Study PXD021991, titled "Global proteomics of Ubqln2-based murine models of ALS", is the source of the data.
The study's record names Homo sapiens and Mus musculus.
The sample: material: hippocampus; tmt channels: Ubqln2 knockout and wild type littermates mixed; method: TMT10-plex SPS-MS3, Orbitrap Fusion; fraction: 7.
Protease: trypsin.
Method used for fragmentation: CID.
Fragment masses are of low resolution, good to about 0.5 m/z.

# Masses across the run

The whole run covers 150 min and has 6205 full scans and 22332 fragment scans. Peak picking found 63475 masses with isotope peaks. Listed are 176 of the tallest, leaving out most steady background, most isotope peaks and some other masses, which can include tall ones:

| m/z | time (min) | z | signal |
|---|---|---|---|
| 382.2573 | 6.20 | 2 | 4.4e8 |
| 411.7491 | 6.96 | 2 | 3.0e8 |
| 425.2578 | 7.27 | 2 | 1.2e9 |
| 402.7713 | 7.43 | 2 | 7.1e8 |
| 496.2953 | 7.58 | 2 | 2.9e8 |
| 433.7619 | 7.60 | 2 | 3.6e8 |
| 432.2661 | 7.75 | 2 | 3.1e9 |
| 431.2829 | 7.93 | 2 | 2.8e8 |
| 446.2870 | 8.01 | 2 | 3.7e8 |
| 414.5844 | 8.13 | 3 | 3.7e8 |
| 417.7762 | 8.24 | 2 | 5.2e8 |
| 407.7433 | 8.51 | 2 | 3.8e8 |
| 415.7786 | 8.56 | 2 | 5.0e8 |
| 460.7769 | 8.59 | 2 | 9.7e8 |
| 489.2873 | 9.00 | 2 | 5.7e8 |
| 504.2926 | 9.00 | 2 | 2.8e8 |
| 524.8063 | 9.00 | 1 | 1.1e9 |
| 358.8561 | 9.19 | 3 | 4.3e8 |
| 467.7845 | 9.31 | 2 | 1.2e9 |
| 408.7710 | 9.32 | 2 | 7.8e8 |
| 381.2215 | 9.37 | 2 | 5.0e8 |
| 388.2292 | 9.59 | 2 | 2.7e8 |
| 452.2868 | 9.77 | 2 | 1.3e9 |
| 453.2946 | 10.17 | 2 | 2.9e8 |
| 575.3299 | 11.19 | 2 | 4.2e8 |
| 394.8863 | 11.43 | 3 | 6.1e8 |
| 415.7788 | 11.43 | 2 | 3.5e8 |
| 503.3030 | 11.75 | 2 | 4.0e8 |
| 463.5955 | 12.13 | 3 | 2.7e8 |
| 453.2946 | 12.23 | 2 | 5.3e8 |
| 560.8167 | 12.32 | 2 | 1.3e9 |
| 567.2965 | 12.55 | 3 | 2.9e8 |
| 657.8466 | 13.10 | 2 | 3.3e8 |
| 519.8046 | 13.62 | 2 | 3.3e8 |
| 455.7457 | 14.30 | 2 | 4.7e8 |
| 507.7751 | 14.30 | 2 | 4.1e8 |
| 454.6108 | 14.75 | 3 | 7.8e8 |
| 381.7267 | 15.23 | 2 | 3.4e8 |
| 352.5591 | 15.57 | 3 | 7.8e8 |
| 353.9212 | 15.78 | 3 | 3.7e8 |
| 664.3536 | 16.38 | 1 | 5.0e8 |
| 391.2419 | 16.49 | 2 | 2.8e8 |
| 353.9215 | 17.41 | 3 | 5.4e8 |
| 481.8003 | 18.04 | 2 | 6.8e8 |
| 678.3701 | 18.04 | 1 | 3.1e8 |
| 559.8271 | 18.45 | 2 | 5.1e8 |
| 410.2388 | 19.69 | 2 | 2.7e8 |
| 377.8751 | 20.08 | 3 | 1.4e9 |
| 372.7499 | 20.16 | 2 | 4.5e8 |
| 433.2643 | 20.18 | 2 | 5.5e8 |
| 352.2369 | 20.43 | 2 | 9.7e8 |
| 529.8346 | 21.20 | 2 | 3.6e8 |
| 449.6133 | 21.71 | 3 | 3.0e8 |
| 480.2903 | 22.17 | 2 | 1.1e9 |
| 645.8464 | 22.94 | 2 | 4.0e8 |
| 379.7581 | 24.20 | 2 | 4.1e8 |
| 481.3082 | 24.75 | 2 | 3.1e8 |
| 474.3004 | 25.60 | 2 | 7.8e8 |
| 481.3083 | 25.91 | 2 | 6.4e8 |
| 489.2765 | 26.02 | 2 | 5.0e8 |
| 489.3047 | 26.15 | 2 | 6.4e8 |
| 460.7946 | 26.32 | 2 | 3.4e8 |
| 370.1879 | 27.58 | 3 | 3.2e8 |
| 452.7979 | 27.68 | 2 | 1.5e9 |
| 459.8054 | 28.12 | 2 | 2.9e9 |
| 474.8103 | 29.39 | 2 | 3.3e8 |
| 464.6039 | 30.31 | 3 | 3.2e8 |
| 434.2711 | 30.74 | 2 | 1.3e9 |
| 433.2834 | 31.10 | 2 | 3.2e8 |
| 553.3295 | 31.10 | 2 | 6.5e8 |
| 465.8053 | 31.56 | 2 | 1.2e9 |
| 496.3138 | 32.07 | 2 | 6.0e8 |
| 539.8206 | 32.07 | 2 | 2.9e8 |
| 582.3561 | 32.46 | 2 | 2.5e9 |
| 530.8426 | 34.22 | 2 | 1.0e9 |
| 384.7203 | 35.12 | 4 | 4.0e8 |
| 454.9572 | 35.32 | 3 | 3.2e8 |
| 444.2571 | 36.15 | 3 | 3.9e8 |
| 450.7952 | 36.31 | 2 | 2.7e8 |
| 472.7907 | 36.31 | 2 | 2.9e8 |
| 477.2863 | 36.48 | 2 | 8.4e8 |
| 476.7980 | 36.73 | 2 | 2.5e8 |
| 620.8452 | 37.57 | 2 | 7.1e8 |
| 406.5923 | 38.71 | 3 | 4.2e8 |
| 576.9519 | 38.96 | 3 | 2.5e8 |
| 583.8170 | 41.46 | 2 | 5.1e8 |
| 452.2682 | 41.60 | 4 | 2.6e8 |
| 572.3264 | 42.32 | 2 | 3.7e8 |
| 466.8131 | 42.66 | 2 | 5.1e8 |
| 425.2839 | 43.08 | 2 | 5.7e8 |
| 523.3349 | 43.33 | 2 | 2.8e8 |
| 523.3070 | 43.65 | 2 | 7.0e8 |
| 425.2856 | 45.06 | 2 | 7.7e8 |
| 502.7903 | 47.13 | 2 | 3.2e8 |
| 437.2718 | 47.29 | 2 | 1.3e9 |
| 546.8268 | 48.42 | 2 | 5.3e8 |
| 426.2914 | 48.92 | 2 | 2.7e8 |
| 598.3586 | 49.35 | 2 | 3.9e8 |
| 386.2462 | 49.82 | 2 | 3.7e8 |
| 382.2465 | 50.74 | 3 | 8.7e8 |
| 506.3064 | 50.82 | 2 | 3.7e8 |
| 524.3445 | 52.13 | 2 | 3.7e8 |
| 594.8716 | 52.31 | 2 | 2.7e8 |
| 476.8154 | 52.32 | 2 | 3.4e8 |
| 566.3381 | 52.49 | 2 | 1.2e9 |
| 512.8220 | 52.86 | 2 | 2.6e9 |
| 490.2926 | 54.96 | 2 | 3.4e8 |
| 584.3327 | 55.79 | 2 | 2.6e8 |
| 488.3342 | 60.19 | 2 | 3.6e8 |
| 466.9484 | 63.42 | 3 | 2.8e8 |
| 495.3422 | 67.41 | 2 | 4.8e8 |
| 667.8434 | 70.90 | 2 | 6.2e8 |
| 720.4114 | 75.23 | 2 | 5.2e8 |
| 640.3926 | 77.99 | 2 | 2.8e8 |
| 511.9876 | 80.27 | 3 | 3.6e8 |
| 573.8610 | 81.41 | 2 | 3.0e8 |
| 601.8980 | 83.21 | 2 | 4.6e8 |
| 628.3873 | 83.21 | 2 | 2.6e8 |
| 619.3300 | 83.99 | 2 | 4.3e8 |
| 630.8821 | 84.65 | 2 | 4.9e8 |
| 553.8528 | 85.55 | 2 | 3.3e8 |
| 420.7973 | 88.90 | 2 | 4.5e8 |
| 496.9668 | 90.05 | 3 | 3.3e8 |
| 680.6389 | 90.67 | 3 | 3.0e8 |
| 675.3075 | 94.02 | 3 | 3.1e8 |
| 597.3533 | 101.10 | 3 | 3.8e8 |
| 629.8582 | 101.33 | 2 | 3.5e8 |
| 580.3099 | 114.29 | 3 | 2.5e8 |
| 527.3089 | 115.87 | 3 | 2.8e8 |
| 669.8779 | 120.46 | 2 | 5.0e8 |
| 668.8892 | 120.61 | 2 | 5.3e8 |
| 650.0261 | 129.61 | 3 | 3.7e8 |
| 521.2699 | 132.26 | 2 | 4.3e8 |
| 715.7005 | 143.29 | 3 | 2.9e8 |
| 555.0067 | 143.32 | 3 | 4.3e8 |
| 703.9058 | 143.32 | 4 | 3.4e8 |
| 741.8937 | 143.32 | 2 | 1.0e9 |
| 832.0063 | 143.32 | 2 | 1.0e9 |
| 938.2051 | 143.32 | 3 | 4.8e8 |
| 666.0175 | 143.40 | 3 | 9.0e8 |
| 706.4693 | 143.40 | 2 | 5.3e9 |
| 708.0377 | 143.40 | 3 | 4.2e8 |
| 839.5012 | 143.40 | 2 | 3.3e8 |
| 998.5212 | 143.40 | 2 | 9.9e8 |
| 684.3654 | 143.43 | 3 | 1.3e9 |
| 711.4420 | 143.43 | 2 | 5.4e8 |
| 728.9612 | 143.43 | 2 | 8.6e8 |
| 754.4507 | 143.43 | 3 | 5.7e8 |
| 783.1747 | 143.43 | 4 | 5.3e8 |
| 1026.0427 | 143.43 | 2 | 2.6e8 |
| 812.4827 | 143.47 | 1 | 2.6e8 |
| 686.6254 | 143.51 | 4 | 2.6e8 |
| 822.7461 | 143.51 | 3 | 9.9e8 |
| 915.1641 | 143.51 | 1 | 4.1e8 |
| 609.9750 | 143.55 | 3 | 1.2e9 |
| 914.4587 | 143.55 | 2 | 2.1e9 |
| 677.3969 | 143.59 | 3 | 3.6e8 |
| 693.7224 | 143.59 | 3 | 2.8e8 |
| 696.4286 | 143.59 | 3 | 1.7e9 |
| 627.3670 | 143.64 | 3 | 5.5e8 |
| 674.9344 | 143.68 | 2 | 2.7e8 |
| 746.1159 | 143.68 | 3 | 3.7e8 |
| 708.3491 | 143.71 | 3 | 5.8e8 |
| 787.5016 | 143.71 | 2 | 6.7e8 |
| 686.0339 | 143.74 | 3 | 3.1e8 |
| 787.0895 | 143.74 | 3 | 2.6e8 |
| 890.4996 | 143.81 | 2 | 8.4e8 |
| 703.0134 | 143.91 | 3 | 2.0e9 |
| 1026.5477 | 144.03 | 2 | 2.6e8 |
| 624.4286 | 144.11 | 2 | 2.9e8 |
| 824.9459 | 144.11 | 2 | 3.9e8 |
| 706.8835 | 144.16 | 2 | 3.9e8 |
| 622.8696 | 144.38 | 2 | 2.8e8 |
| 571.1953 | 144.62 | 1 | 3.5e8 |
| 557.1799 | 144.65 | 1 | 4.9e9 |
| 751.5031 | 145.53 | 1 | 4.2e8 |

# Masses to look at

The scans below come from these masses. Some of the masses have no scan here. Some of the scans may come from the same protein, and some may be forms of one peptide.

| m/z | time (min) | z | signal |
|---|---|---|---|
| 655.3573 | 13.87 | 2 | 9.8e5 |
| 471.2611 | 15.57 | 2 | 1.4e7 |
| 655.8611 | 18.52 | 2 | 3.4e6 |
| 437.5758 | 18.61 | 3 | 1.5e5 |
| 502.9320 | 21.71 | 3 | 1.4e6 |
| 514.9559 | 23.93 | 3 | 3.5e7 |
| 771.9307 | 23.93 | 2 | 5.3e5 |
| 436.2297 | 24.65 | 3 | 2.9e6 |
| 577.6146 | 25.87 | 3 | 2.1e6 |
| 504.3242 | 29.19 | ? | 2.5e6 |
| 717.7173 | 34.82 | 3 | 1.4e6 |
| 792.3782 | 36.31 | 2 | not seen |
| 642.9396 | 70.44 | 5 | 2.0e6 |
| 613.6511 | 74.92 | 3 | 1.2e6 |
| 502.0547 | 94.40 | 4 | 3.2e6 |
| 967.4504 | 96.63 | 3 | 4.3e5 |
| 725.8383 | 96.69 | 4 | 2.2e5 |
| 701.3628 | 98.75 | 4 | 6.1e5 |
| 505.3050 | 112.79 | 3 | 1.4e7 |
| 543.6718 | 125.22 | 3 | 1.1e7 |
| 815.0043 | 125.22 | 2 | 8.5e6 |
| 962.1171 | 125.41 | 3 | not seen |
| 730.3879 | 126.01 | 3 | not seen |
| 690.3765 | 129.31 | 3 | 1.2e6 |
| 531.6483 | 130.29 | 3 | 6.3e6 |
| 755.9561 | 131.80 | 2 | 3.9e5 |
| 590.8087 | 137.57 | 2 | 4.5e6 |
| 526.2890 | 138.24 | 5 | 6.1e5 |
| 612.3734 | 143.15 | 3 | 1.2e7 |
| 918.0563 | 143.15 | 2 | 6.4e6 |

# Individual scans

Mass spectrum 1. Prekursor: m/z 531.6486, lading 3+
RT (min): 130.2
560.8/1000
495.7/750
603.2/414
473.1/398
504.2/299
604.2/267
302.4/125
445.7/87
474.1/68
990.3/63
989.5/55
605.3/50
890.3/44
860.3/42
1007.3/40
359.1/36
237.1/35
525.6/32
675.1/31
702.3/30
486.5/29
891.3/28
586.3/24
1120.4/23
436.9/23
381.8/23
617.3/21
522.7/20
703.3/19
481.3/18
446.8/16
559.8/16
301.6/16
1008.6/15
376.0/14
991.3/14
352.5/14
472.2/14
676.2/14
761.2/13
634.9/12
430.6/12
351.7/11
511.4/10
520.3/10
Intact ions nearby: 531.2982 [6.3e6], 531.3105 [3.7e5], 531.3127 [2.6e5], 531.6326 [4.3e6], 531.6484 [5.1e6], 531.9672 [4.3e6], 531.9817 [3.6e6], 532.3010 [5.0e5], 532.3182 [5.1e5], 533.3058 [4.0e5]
Peptide matches:
1. [TMT6plex]-STDVEVFLPK[TMT6plex] | fairly confident
Protein: Leukocyte elastase inhibitor (Serpinb9, O08797)
Matched peaks:
- b_8 2+, 560.8
- b_7-H2O 2+, 495.7
- y_2, 473.1
- b_7 2+, 504.2
- y_2 13C, 474.1
- b_6, 860.3
- b_7, 1007.3
- y_1-NH3, 359.1
- y_2 2+, 237.1
- prec-H2O 3+, 525.6
- y_3, 586.3
- b_8, 1120.4

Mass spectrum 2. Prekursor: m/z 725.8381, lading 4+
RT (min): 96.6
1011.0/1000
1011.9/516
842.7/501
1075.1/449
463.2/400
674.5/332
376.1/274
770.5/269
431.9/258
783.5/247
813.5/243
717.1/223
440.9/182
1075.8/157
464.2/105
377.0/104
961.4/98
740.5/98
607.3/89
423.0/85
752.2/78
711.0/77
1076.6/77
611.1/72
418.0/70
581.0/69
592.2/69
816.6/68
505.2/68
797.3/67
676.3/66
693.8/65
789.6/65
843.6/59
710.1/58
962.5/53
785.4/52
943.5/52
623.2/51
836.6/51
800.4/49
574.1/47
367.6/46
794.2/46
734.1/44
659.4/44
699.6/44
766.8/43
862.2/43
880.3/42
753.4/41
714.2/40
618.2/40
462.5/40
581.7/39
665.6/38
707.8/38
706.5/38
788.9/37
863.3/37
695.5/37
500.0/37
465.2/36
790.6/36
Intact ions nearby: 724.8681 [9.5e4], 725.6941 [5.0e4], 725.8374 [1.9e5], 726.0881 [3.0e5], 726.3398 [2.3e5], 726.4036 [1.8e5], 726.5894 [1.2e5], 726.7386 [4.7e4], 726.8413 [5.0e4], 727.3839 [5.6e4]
Peptide matches:
1. [TMT6plex]-EINDDLSYQMDC[Carbamidomethyl]HAVQC[Carbamidomethyl]ESK[TMT6plex] | confident
Protein: PTB-containing, cubilin and LRP1-interacting protein (Pid1, Q3UBG2)
Matched peaks:
- b_15 2+, 1011.0
- b_16 2+, 1075.1
- y_2, 463.2
- y_9 2+, 674.5
- y_1, 376.1
- y_5 2+, 440.9
- y_2 13C, 464.2
- b_14 2+ or y_6-H2O, 961.4
- y_4, 752.2
- y_3, 592.2
- y_11 2+, 797.3
- y_5, 880.3
- y_4 13C, 753.4

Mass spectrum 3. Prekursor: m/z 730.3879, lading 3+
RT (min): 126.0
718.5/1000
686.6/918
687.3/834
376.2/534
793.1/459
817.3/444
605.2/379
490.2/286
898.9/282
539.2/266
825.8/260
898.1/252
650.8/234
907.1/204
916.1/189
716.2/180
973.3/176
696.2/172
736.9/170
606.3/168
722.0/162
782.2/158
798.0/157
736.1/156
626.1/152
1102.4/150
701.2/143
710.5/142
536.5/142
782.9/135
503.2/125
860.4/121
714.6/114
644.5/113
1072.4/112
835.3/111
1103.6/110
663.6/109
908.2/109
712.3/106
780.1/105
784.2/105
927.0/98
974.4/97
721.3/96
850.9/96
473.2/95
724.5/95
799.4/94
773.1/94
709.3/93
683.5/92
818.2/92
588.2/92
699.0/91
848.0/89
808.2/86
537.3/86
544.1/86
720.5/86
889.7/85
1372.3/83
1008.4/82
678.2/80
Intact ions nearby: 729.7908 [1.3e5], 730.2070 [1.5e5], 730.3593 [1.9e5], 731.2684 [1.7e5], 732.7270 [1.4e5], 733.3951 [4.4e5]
Peptide matches:
1. [TMT6plex]-SSFYGSDVSNVVLDNK[TMT6plex] | confident
Protein: Trafficking kinesin-binding protein 1 (Trak1, Q6PD31)
Matched peaks:
- y_4, 718.5
- b_11 2+, 686.6
- y_1, 376.2
- b_13 2+, 793.1
- y_5, 817.3
- y_3, 605.2
- y_2, 490.2
- b_7, 973.3
- b_4-H2O, 696.2
- y_3 13C, 606.3
- b_8, 1072.4
- b_7 13C, 974.4
- y_2-NH3, 473.2
- prec-H2O 3+, 724.5
- y_5-H2O, 799.4
- y_5 13C, 818.2
- y_3-NH3, 588.2

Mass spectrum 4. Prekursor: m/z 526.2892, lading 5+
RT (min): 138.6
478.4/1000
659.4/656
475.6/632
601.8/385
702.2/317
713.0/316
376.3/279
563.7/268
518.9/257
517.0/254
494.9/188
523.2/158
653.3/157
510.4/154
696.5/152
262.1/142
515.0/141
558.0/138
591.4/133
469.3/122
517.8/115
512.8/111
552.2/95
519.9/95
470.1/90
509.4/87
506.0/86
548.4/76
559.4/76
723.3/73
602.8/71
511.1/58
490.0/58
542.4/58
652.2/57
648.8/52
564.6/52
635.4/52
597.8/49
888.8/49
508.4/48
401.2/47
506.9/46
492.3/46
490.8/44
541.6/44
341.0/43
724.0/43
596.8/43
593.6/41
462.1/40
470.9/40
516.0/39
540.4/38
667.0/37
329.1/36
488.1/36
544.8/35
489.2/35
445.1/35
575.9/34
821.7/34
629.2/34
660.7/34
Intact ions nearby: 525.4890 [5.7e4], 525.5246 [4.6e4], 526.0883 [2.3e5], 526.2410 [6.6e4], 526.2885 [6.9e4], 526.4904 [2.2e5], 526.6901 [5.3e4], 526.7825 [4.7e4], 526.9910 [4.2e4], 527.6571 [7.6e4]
Peptide matches:
1. [TMT6plex]-VPDGK[TMT6plex]PENEFAFNAEFK[TMT6plex] picked at isotope +1 | confident
Protein: Inorganic pyrophosphatase (Ppa1, Q9D819)
Matched peaks:
- b_5 2+, 478.4
- y_8 2+, 601.8
- b_9 2+, 713.0
- y_1, 376.3
- y_2 or b_3-H2O, 523.2
- b_7 2+, 591.4
- b_1, 329.1

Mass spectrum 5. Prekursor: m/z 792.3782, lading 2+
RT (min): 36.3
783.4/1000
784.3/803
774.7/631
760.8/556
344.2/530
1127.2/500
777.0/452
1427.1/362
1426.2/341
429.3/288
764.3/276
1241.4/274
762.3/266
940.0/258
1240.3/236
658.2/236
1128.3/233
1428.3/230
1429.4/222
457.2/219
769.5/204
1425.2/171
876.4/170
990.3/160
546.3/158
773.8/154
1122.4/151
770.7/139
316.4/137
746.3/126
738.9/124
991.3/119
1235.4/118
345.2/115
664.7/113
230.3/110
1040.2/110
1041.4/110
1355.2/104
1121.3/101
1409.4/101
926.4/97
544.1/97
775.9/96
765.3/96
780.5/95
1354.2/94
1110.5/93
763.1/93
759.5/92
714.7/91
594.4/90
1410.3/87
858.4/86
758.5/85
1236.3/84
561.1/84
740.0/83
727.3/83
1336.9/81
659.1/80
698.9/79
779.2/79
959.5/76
Peptide matches:
1. [TMT6plex]-NISNMSNMNSSR | confident
Protein: Glutamate receptor ionotropic, NMDA 2A (Grin2a, P35436)
Matched peaks:
- prec-H2O 2+, 783.4
- b_1, 344.2
- y_10, 1127.2
- a_2, 429.3
- y_11, 1240.3
- b_4, 658.2
- y_10 13C, 1128.3
- b_2, 457.2
- b_6, 876.4
- b_7, 990.3
- b_7 13C, 991.3
- b_9, 1235.4
- y_9, 1040.2
- b_8, 1121.3
- b_11, 1409.4
- y_8, 926.4
- b_3, 544.1
- y_5, 594.4
- b_11 13C, 1410.3
- b_6-H2O, 858.4
- b_9 13C, 1236.3
- b_4 13C, 659.1

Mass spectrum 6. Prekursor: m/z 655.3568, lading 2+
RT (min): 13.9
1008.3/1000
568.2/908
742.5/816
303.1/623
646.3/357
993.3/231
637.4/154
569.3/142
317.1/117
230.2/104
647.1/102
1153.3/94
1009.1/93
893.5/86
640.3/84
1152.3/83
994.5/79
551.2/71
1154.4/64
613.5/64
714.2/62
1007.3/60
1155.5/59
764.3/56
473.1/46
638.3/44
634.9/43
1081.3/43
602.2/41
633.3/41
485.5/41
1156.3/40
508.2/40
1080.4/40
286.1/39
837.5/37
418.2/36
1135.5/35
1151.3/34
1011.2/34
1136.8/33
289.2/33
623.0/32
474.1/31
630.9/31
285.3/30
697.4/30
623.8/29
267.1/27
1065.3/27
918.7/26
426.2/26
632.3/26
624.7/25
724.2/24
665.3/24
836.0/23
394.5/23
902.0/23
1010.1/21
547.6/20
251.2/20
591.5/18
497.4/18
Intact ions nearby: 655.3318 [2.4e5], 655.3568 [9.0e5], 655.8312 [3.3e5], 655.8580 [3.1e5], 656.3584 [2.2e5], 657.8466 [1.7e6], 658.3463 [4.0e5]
Peptide matches:
1. [TMT6plex]-SPAQEPPQAR | fairly confident
Protein: Nonsense-mediated mRNA decay factor SMG5 (Smg5, Q6ZPY2)
Matched peaks:
- y_5, 568.2
- b_5, 742.5
- prec-H2O 2+, 646.3
- y_9, 993.3
- y_5 13C, 569.3
- b_1, 317.1
- y_5-NH3, 551.2
- b_4, 613.5
- b_9, 1135.5
- a_1, 289.2
- y_6, 697.4
- b_5-H2O, 724.2

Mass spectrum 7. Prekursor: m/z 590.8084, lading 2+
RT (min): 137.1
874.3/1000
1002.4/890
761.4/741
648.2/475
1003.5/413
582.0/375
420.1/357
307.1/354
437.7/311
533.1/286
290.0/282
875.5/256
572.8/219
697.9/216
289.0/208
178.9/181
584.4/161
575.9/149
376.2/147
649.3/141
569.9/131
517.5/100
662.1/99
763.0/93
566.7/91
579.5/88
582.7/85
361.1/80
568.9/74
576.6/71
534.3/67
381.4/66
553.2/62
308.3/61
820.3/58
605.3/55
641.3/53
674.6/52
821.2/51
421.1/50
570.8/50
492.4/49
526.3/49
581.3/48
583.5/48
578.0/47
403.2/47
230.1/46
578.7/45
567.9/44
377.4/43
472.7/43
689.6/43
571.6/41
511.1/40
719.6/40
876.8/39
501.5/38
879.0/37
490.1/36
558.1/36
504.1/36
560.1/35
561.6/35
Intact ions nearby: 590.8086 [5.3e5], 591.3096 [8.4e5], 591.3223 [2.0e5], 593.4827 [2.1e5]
Peptide matches:
1. [TMT6plex]-MMGVLLQC[Carbamidomethyl] | confident
Protein: Glutamate decarboxylase 1 (Gad1, P48318)
Matched peaks:
- b_6, 874.3
- b_7, 1002.4
- b_5, 761.4
- b_4, 648.2
- b_7 13C, 1003.5
- prec-H2O 2+, 582.0
- y_3, 420.1
- y_2, 307.1
- y_4, 533.1
- y_2-NH3, 290.0
- b_6 13C, 875.5
- y_2-H2O, 289.0
- y_1, 178.9
- b_4 13C, 649.3
- prec-NH3 2+, 582.7
- b_1, 361.1
- y_4 13C, 534.3
- y_7, 820.3
- y_3 13C, 421.1

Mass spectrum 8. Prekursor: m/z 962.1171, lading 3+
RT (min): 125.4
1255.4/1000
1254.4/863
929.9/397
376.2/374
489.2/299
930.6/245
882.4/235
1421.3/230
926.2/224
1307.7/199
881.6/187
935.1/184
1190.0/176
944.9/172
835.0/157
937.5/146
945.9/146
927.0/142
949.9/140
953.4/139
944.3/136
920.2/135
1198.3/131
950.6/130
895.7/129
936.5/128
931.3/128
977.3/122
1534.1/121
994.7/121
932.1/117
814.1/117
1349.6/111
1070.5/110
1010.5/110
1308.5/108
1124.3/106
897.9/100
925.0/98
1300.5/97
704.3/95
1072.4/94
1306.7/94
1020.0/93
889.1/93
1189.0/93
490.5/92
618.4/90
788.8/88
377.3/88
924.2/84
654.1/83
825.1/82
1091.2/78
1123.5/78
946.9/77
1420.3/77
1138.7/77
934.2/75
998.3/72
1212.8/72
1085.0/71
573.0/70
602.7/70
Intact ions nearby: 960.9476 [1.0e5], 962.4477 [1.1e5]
Peptide matches:
1. [TMT6plex]-C[Carbamidomethyl]GNEDC[Carbamidomethyl]ENVLNNLEEC[Carbamidomethyl]SQIK[TMT6plex] picked at isotope +1 | fairly confident
Protein: Receptor-type tyrosine-protein phosphatase C (Ptprc, P06800)
Matched peaks:
- b_19 2+, 1254.4
- y_1, 376.2
- y_2, 489.2
- b_13 2+, 881.6
- b_18 2+, 1198.3
- y_13 2+, 895.7
- y_9, 1349.6
- b_15 2+, 1010.5
- y_4, 704.3
- b_18-H2O 2+, 1189.0
- y_8 2+, 618.4
- y_11 2+, 788.8
- y_1 13C, 377.3
- b_12 2+, 825.1
- b_10, 1420.3

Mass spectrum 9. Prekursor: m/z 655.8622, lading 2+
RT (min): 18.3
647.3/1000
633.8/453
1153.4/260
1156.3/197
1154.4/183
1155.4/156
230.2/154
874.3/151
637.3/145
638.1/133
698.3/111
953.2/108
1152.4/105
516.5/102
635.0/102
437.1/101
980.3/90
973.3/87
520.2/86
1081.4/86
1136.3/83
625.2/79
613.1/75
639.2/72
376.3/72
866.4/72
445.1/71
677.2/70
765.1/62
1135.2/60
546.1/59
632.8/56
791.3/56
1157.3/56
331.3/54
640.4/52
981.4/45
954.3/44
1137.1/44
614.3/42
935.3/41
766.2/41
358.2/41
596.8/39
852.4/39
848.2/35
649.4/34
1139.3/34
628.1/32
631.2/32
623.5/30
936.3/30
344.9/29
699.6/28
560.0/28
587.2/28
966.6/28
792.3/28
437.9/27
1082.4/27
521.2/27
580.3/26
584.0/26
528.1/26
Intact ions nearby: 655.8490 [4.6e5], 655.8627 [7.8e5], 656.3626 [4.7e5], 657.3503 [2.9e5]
Peptide matches:
1. [TMT6plex]-TNTMNGSK[TMT6plex] | confident
Protein: Protein enabled homolog (Enah, Q03173)
Matched peaks:
- prec-H2O 2+, 647.3
- y_7, 980.3
- y_3, 520.2
- y_1, 376.3
- y_6, 866.4
- b_4, 677.2
- b_3, 546.1
- b_5, 791.3
- b_1, 331.3
- y_7 13C, 981.4
- b_7, 935.3
- y_1-H2O, 358.2
- b_7 13C, 936.3
- b_5 13C, 792.3
- y_3 13C, 521.2
- b_3-H2O, 528.1

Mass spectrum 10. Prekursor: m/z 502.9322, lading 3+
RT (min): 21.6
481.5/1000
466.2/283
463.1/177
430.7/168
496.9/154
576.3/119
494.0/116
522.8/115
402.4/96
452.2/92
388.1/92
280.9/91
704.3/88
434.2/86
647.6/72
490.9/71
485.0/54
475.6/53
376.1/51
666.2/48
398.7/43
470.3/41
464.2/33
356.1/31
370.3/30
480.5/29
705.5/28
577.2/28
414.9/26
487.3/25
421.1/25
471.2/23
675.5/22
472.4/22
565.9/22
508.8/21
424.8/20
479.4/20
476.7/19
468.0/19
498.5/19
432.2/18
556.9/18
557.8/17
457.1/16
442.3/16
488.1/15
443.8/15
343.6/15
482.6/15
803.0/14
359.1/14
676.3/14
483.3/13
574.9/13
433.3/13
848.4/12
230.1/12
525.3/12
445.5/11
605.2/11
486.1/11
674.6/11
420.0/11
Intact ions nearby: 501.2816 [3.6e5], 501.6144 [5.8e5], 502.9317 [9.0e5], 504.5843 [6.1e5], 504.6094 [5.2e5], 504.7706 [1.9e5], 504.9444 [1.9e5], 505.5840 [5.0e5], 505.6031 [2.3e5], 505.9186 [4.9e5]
Peptide matches: no confident match

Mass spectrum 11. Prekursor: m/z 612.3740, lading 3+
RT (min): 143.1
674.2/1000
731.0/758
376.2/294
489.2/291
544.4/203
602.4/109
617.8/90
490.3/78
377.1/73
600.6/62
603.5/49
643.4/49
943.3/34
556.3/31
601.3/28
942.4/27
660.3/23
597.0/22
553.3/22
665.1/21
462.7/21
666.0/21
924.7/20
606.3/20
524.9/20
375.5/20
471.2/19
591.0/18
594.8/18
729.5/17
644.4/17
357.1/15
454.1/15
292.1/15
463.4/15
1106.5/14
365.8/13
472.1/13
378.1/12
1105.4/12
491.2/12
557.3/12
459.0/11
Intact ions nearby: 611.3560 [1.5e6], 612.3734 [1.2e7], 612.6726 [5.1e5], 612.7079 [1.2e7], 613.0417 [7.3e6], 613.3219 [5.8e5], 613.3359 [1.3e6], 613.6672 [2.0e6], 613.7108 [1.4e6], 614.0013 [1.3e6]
Peptide matches:
1. [TMT6plex]-INVSPTTYQLLK[TMT6plex] | confident
Protein: Guanylate cyclase soluble subunit alpha-2 (GUCY1A2, P33402, Homo sapiens)
Matched peaks:
- b_10 2+, 674.2
- y_1, 376.2
- y_2, 489.2
- b_8-H2O 2+, 544.4
- y_3, 602.4
- b_9 2+, 617.8
- y_2 13C, 490.3
- y_1 13C, 377.1
- y_3 13C, 603.5
- b_4, 643.4
- b_3, 556.3
- b_7, 942.4
- y_8 2+, 597.0
- b_8 2+, 553.3
- b_7-H2O 2+, 462.7
- prec-H2O 3+, 606.3
- b_4 13C, 644.4
- b_3 13C, 557.3

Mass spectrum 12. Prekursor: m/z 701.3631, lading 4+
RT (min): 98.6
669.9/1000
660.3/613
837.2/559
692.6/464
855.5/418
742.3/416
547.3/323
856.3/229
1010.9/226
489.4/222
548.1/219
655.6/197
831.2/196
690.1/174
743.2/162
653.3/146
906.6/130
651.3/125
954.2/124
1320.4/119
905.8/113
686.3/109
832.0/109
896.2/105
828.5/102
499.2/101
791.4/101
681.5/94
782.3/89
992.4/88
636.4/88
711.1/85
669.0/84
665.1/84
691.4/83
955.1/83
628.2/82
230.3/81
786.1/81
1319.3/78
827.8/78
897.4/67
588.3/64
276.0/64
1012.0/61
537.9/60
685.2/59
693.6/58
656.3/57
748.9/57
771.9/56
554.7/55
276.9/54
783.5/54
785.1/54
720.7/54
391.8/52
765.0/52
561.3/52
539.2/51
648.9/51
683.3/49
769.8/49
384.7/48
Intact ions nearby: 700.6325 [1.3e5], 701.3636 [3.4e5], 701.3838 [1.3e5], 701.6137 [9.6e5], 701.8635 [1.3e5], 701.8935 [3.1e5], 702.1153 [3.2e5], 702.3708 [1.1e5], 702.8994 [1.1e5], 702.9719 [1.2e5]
Peptide matches:
1. [TMT6plex]-ASC[Carbamidomethyl]YGQTEK[TMT6plex]PETPLHTLHQF | confident
Protein: Glutamate receptor ionotropic, NMDA 2A (Grin2a, P35436)
Matched peaks:
- y_11 2+, 660.3
- b_18 3+, 837.2
- b_11 2+, 855.5
- b_9 2+, 742.3
- y_9 2+, 547.3
- b_14 2+, 1010.9
- y_14 2+, 954.2
- b_12 2+, 905.8
- b_6, 896.2
- y_6, 782.3
- y_8, 992.4
- y_14 3+, 636.4
- b_4, 711.1
- y_5-NH3, 628.2
- b_19 2+, 1319.3
- b_6 13C, 897.4
- y_6 13C, 783.5
- y_6 2+, 391.8
- a_4, 683.3

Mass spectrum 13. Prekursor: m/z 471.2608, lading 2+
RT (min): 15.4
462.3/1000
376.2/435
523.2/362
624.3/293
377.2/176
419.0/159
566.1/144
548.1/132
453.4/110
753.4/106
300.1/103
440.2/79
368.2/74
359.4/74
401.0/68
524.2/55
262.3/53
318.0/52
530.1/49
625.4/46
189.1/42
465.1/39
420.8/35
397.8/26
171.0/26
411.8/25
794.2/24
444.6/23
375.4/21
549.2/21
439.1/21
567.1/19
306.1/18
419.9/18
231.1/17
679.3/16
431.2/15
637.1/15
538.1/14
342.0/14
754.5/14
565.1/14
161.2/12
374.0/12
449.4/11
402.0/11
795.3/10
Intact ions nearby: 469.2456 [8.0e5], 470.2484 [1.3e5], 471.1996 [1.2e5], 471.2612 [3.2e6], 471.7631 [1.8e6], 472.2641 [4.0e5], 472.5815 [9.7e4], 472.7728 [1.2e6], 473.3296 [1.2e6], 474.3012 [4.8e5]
Peptide matches: none found

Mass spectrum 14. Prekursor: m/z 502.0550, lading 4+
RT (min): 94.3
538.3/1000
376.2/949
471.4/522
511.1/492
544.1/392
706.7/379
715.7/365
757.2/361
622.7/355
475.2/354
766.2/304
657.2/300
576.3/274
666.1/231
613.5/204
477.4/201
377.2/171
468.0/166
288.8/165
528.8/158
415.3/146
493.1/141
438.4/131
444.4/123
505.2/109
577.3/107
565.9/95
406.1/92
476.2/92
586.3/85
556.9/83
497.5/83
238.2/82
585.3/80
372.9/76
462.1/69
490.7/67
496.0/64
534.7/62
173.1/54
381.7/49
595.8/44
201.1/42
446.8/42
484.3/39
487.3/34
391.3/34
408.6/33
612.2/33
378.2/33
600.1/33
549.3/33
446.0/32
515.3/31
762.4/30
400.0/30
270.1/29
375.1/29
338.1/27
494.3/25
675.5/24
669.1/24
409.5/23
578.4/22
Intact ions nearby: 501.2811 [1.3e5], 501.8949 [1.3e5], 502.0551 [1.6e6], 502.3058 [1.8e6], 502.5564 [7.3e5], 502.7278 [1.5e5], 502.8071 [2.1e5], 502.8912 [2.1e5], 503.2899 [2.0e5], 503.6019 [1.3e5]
Peptide matches:
1. [TMT6plex]-NALGAVHHTISVTVK[TMT6plex] | confident
Protein: Neuronal cell adhesion molecule (Nrcam, Q810U4)
Matched peaks:
- y_1, 376.2
- b_13 3+ or b_3-NH3, 511.1
- b_14 3+, 544.1
- b_12 2+, 715.7
- b_10 2+, 622.7
- y_2, 475.2
- b_13 2+, 766.2
- y_3, 576.3
- b_11 2+, 666.1
- b_10-H2O 2+, 613.5
- b_12 3+, 477.4
- y_1 13C, 377.2
- y_3 2+, 288.8
- b_2 or b_10 3+, 415.3
- b_11 3+, 444.4
- y_3 13C, 577.3
- b_9 2+, 565.9
- y_2 13C, 476.2
- prec-H2O 4+, 497.5
- y_2 2+, 238.2
- b_4, 585.3
- b_7 2+, 446.8
- b_8 2+, 515.3
- y_5, 762.4

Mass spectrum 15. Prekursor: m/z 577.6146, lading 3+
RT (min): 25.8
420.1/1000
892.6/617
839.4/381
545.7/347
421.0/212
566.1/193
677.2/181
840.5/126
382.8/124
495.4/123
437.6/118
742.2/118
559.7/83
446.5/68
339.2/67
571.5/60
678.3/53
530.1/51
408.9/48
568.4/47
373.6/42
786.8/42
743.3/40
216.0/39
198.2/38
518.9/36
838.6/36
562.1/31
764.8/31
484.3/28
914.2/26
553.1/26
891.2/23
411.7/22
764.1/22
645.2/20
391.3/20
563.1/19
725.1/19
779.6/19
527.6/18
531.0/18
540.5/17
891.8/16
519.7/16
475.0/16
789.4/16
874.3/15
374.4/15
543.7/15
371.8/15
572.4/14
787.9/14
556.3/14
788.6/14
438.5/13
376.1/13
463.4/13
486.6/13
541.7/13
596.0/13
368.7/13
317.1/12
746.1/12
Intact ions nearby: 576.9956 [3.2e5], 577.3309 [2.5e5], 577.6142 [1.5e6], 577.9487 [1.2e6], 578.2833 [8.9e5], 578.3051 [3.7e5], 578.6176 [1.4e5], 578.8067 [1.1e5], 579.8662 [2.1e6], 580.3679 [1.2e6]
Peptide matches:
1. [TMT6plex]-QDGFSQPPPGNSDR | fairly confident
Protein: Sorbin and SH3 domain containing 1 (Sorbs1, A0A5F8MPJ2)
Matched peaks:
- y_8 2+, 420.1
- b_6, 892.6
- y_8, 839.4
- b_4, 677.2
- y_8 13C, 840.5
- b_5 2+, 382.8
- b_7 2+, 495.4
- y_7, 742.2
- b_4 13C, 678.3
- y_7 13C, 743.3
- y_9 2+, 484.3
- b_5, 764.1
- y_6, 645.2

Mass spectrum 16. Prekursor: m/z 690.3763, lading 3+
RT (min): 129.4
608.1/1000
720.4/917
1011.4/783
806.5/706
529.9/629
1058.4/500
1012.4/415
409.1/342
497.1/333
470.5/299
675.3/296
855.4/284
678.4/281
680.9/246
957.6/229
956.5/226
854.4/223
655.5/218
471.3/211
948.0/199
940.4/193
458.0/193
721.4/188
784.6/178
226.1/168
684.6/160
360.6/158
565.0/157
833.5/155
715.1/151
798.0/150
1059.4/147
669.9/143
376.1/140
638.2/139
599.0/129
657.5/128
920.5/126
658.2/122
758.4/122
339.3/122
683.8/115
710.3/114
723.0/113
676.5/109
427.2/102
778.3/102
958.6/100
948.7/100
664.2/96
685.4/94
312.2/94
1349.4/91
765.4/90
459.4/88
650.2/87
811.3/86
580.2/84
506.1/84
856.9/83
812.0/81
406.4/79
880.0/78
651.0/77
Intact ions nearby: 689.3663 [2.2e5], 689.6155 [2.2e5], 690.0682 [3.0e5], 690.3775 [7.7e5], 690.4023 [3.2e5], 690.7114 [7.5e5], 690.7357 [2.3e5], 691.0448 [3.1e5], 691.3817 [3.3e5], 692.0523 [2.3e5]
Peptide matches:
1. [TMT6plex]-GPIWQEAPQLPVDPHR | confident
Protein: ATP-dependent RNA helicase DHX30 (Dhx30, Q99PU8)
Matched peaks:
- y_6, 720.4
- b_7, 1011.4
- y_9 2+, 529.9
- y_9, 1058.4
- b_7 13C, 1012.4
- y_3, 409.1
- b_3, 497.1
- b_10 2+, 675.3
- b_15 2+, 948.0
- b_6, 940.4
- y_6 13C, 721.4
- y_6 2+, 360.6
- y_9 13C, 1059.4
- y_5 2+ or y_2, 312.2
- b_5, 811.3
- y_4-H2O or b_7 2+, 506.1
- b_5 2+, 406.4
- b_14 2+, 880.0

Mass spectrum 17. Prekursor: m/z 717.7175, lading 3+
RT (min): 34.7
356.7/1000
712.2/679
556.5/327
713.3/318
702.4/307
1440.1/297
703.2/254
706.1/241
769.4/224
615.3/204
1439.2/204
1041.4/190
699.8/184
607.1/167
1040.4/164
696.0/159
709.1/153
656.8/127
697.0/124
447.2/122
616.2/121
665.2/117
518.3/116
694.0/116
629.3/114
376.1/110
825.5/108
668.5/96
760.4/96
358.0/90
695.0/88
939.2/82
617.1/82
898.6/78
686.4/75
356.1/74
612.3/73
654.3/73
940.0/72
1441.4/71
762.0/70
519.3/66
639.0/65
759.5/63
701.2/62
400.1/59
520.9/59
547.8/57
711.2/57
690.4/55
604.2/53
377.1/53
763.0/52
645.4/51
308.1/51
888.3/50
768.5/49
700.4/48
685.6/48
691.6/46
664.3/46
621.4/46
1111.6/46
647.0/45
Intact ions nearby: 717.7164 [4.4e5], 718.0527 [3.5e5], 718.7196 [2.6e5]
Peptide matches:
1. NSRPSSPVNTPSSQPPAAK[TMT6plex] | confident
Protein: Protein enabled homolog (Enah, Q03173)
Matched peaks:
- y_5 2+, 356.7
- y_5, 712.2
- y_9 2+, 556.5
- y_4, 615.3
- y_10 2+, 607.1
- b_10, 1040.4
- b_7-NH3, 709.1
- b_13 2+, 656.8
- y_2, 447.2
- y_3, 518.3
- b_6, 629.3
- y_1, 376.1
- b_8, 825.5
- b_15-NH3 2+ or b_15-H2O 2+, 760.4
- b_9, 939.2
- y_13 2+, 762.0
- b_10 2+, 520.9
- y_4 2+, 308.1
- y_9, 1111.6

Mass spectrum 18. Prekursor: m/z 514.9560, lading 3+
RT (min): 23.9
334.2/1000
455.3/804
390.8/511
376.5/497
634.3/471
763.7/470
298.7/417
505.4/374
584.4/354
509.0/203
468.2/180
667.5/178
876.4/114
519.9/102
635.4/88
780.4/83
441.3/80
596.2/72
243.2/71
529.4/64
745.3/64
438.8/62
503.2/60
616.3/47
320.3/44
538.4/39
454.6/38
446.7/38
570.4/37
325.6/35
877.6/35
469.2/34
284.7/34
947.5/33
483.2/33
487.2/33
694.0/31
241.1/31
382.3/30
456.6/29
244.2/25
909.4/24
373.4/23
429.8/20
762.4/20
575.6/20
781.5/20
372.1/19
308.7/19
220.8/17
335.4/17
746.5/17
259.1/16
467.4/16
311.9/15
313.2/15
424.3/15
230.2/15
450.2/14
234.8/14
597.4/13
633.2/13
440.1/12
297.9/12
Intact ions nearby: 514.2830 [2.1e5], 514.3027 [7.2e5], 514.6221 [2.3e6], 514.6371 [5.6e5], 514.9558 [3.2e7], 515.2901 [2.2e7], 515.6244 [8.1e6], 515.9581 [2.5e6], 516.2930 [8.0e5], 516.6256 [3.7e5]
Peptide matches:
1. [TMT6plex]-THQALEEEK[TMT6plex] | confident
Protein: Guanylate cyclase soluble subunit alpha-2 (GUCY1A2, P33402, Homo sapiens)
Matched peaks:
- b_4 2+, 334.2
- b_6 2+, 455.3
- b_5 2+, 390.8
- y_1, 376.5
- y_3, 634.3
- b_3 2+, 298.7
- y_2, 505.4
- b_8 2+, 584.4
- prec-H2O 3+, 509.0
- b_2, 468.2
- b_4, 667.5
- y_5, 876.4
- b_7 2+, 519.9
- y_3 13C, 635.4
- b_5, 780.4
- b_3, 596.2
- y_5 2+, 438.8
- y_3-H2O, 616.3
- y_7 2+, 538.4
- y_5 13C, 877.6
- b_2 13C, 469.2
- y_6, 947.5
- y_2-H2O, 487.2
- b_6, 909.4
- b_5 13C, 781.5
- b_3 13C, 597.4

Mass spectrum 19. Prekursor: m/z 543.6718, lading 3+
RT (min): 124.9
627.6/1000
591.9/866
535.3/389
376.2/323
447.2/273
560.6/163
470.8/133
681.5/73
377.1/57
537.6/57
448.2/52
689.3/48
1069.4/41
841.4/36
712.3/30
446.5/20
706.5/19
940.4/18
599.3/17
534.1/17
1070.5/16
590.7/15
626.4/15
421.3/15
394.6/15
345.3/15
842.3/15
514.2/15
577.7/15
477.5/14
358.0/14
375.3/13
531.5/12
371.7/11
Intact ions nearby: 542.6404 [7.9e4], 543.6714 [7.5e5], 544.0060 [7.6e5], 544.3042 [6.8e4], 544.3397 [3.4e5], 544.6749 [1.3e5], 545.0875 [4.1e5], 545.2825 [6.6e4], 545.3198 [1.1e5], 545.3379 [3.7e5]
Peptide matches:
1. [TMT6plex]-QQLIEVEIAK[TMT6plex] | confident
Protein: Microtubule cross-linking factor 3 (Mtcl3, Q6NZL0)
Matched peaks:
- b_9 2+, 627.6
- b_8 2+, 591.9
- b_7 2+, 535.3
- y_1, 376.2
- y_2, 447.2
- b_6 2+, 470.8
- y_1 13C, 377.1
- prec-H2O 3+, 537.6
- y_2 13C, 448.2
- y_4, 689.3
- b_7, 1069.4
- b_5, 841.4
- b_4, 712.3
- b_7 13C, 1070.5
- b_5 13C, 842.3

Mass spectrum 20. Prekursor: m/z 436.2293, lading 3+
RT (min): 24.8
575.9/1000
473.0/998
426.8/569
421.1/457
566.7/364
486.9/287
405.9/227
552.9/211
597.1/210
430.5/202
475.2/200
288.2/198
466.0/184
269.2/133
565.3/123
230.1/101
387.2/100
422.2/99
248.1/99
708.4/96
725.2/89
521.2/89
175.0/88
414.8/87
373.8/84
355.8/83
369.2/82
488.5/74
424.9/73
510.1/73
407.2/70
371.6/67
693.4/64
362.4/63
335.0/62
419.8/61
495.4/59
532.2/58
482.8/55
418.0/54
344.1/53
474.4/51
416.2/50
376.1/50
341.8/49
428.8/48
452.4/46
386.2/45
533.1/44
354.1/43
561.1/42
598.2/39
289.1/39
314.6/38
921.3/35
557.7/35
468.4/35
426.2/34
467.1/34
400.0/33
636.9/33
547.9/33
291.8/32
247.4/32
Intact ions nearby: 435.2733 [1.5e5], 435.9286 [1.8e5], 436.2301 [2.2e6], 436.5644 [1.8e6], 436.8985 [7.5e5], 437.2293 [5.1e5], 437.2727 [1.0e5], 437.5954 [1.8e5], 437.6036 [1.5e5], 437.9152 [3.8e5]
Peptide matches:
1. [TMT6plex]-RPVQMMC[Carbamidomethyl]R | confident
Protein: Leukocyte elastase inhibitor (Serpinb9, O08797)
Matched peaks:
- b_5 2+, 421.1
- b_7 2+, 566.7
- b_6 2+, 486.9
- y_4, 597.1
- prec-H2O 3+, 430.5
- y_3, 466.0
- b_3-NH3, 565.3
- y_5, 725.2
- y_1, 175.0
- b_4 2+, 355.8
- y_2, 335.0
- b_1, 386.2
- y_4 13C, 598.2
- y_7, 921.3
- y_3 13C, 467.1

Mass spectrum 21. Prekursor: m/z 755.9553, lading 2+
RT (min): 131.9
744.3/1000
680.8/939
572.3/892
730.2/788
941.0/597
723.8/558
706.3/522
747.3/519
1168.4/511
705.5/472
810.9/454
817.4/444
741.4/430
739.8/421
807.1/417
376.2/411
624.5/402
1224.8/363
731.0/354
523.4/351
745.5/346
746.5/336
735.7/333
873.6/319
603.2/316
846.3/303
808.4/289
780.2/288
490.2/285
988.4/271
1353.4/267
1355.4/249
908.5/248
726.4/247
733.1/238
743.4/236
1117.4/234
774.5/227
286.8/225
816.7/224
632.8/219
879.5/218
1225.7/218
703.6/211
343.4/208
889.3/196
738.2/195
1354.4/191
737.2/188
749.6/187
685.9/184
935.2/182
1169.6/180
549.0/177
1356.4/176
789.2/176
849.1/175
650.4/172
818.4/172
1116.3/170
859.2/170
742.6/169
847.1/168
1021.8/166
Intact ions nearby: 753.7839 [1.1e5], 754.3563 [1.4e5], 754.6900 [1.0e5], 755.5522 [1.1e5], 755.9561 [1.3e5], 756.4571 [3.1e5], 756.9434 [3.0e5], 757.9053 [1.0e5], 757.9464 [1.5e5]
Peptide matches:
1. [TMT6plex]-IFIQQEFK[TMT6plex] | confident
Protein: Tripartite motif-containing protein 44 (Trim44, Q9QXA7)
Matched peaks:
- y_7, 1168.4
- y_1, 376.2
- b_3, 603.2
- y_4, 780.2
- b_2, 490.2
- b_6, 988.4
- y_5, 908.5
- b_7-H2O, 1117.4
- y_7 13C, 1169.6
- b_5, 859.2

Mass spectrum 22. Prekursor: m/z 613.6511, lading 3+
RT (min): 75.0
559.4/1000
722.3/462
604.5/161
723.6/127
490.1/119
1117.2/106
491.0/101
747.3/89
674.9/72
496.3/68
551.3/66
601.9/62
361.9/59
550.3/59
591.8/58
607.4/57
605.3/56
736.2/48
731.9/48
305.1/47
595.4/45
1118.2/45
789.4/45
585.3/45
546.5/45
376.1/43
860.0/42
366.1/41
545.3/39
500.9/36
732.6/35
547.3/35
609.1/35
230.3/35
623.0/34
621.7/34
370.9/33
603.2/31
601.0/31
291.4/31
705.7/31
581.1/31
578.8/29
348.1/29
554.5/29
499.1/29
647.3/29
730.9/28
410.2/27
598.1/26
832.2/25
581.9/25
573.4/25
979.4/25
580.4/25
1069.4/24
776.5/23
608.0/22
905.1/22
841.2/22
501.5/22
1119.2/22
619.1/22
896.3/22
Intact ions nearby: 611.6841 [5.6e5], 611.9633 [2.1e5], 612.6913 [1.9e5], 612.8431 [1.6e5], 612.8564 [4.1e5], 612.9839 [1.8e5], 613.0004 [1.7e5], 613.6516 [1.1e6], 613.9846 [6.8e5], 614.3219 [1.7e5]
Peptide matches:
1. [TMT6plex]-HELLPC[Carbamidomethyl]LQQDNSR | confident
Protein: Mineralocorticoid receptor (Nr3c2, Q8VII8)
Matched peaks:
- y_9 2+, 559.4
- b_4, 722.3
- b_10-H2O 2+, 723.6
- b_6 2+, 490.1
- y_9, 1117.2
- y_6, 747.3
- b_9 2+, 674.9
- b_2, 496.3
- y_9 13C, 1118.2
- b_11 2+, 789.4
- y_3, 376.1
- b_3, 609.1
- b_6, 979.4
- y_5, 619.1

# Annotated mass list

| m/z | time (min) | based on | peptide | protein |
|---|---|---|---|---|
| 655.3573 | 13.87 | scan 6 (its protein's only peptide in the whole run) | [TMT6plex]-SPAQEPPQAR | Smg5 (rests on one peptide) |
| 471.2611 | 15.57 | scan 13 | no label | - |
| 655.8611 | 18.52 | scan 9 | [TMT6plex]-TNTMNGSK[TMT6plex] | Enah |
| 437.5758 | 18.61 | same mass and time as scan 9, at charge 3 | [TMT6plex]-TNTMNGSK[TMT6plex] | Enah |
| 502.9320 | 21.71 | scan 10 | no label | - |
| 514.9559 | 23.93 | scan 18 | [TMT6plex]-THQALEEEK[TMT6plex] | GUCY1A2 |
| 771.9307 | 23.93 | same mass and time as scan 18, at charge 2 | [TMT6plex]-THQALEEEK[TMT6plex] | GUCY1A2 |
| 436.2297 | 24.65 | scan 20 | [TMT6plex]-RPVQMMC[Carbamidomethyl]R | Serpinb9 |
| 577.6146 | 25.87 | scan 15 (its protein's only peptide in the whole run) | [TMT6plex]-QDGFSQPPPGNSDR | Sorbs1 (rests on one peptide) |
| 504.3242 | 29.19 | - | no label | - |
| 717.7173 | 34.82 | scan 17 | NSRPSSPVNTPSSQPPAAK[TMT6plex] | Enah |
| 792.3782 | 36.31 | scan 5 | [TMT6plex]-NISNMSNMNSSR | Grin2a |
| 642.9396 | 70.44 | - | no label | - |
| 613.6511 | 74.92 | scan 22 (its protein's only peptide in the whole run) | [TMT6plex]-HELLPC[Carbamidomethyl]LQQDNSR | Nr3c2 (rests on one peptide) |
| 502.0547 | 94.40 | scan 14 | [TMT6plex]-NALGAVHHTISVTVK[TMT6plex] | Nrcam |
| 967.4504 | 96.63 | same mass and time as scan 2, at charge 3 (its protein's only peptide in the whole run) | [TMT6plex]-EINDDLSYQMDC[Carbamidomethyl]HAVQC[Carbamidomethyl]ESK[TMT6plex] | Pid1 (rests on one peptide) |
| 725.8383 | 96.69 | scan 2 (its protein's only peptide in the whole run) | [TMT6plex]-EINDDLSYQMDC[Carbamidomethyl]HAVQC[Carbamidomethyl]ESK[TMT6plex] | Pid1 (rests on one peptide) |
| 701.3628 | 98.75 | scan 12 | [TMT6plex]-ASC[Carbamidomethyl]YGQTEK[TMT6plex]PETPLHTLHQF | Grin2a |
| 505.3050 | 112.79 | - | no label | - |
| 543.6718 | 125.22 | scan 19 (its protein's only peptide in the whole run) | [TMT6plex]-QQLIEVEIAK[TMT6plex] | Mtcl3 (rests on one peptide) |
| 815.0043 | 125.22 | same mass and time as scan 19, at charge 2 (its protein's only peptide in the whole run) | [TMT6plex]-QQLIEVEIAK[TMT6plex] | Mtcl3 (rests on one peptide) |
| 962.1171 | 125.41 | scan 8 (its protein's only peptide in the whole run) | [TMT6plex]-C[Carbamidomethyl]GNEDC[Carbamidomethyl]ENVLNNLEEC[Carbamidomethyl]SQIK[TMT6plex] picked at isotope +1 | Ptprc (rests on one peptide) |
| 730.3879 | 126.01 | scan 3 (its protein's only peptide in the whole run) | [TMT6plex]-SSFYGSDVSNVVLDNK[TMT6plex] | Trak1 (rests on one peptide) |
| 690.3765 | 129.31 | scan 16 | [TMT6plex]-GPIWQEAPQLPVDPHR | Dhx30 |
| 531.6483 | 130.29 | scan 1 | [TMT6plex]-STDVEVFLPK[TMT6plex] | Serpinb9 |
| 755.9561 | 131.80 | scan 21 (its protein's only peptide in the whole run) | [TMT6plex]-IFIQQEFK[TMT6plex] | Trim44 (rests on one peptide) |
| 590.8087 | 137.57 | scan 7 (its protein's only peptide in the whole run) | [TMT6plex]-MMGVLLQC[Carbamidomethyl] | Gad1 (rests on one peptide) |
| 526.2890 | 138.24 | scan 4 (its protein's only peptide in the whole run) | [TMT6plex]-VPDGK[TMT6plex]PENEFAFNAEFK[TMT6plex] picked at isotope +1 | Ppa1 (rests on one peptide) |
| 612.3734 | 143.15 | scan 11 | [TMT6plex]-INVSPTTYQLLK[TMT6plex] | GUCY1A2 |
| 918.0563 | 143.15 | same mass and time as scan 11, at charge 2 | [TMT6plex]-INVSPTTYQLLK[TMT6plex] | GUCY1A2 |

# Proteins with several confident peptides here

- Scans 1 and 20: 2 peptides of Leukocyte elastase inhibitor (Serpinb9, O08797). These scans cover residues 193-200 and 262-271 of its 374 residues.
- Scans 5 and 12: 2 peptides of Glutamate receptor ionotropic, NMDA 2A (Grin2a, P35436). These scans cover residues 318-337 and 903-914 of its 1464 residues.
- Scans 9 and 17: 2 peptides of Protein enabled homolog (Enah, Q03173). These scans cover residues 350-368 and 732-739 of its 802 residues.
- Scans 11 and 18: 2 peptides of Guanylate cyclase soluble subunit alpha-2 (GUCY1A2, P33402, Homo sapiens). These scans cover residues 479-487 and 656-667 of its 732 residues.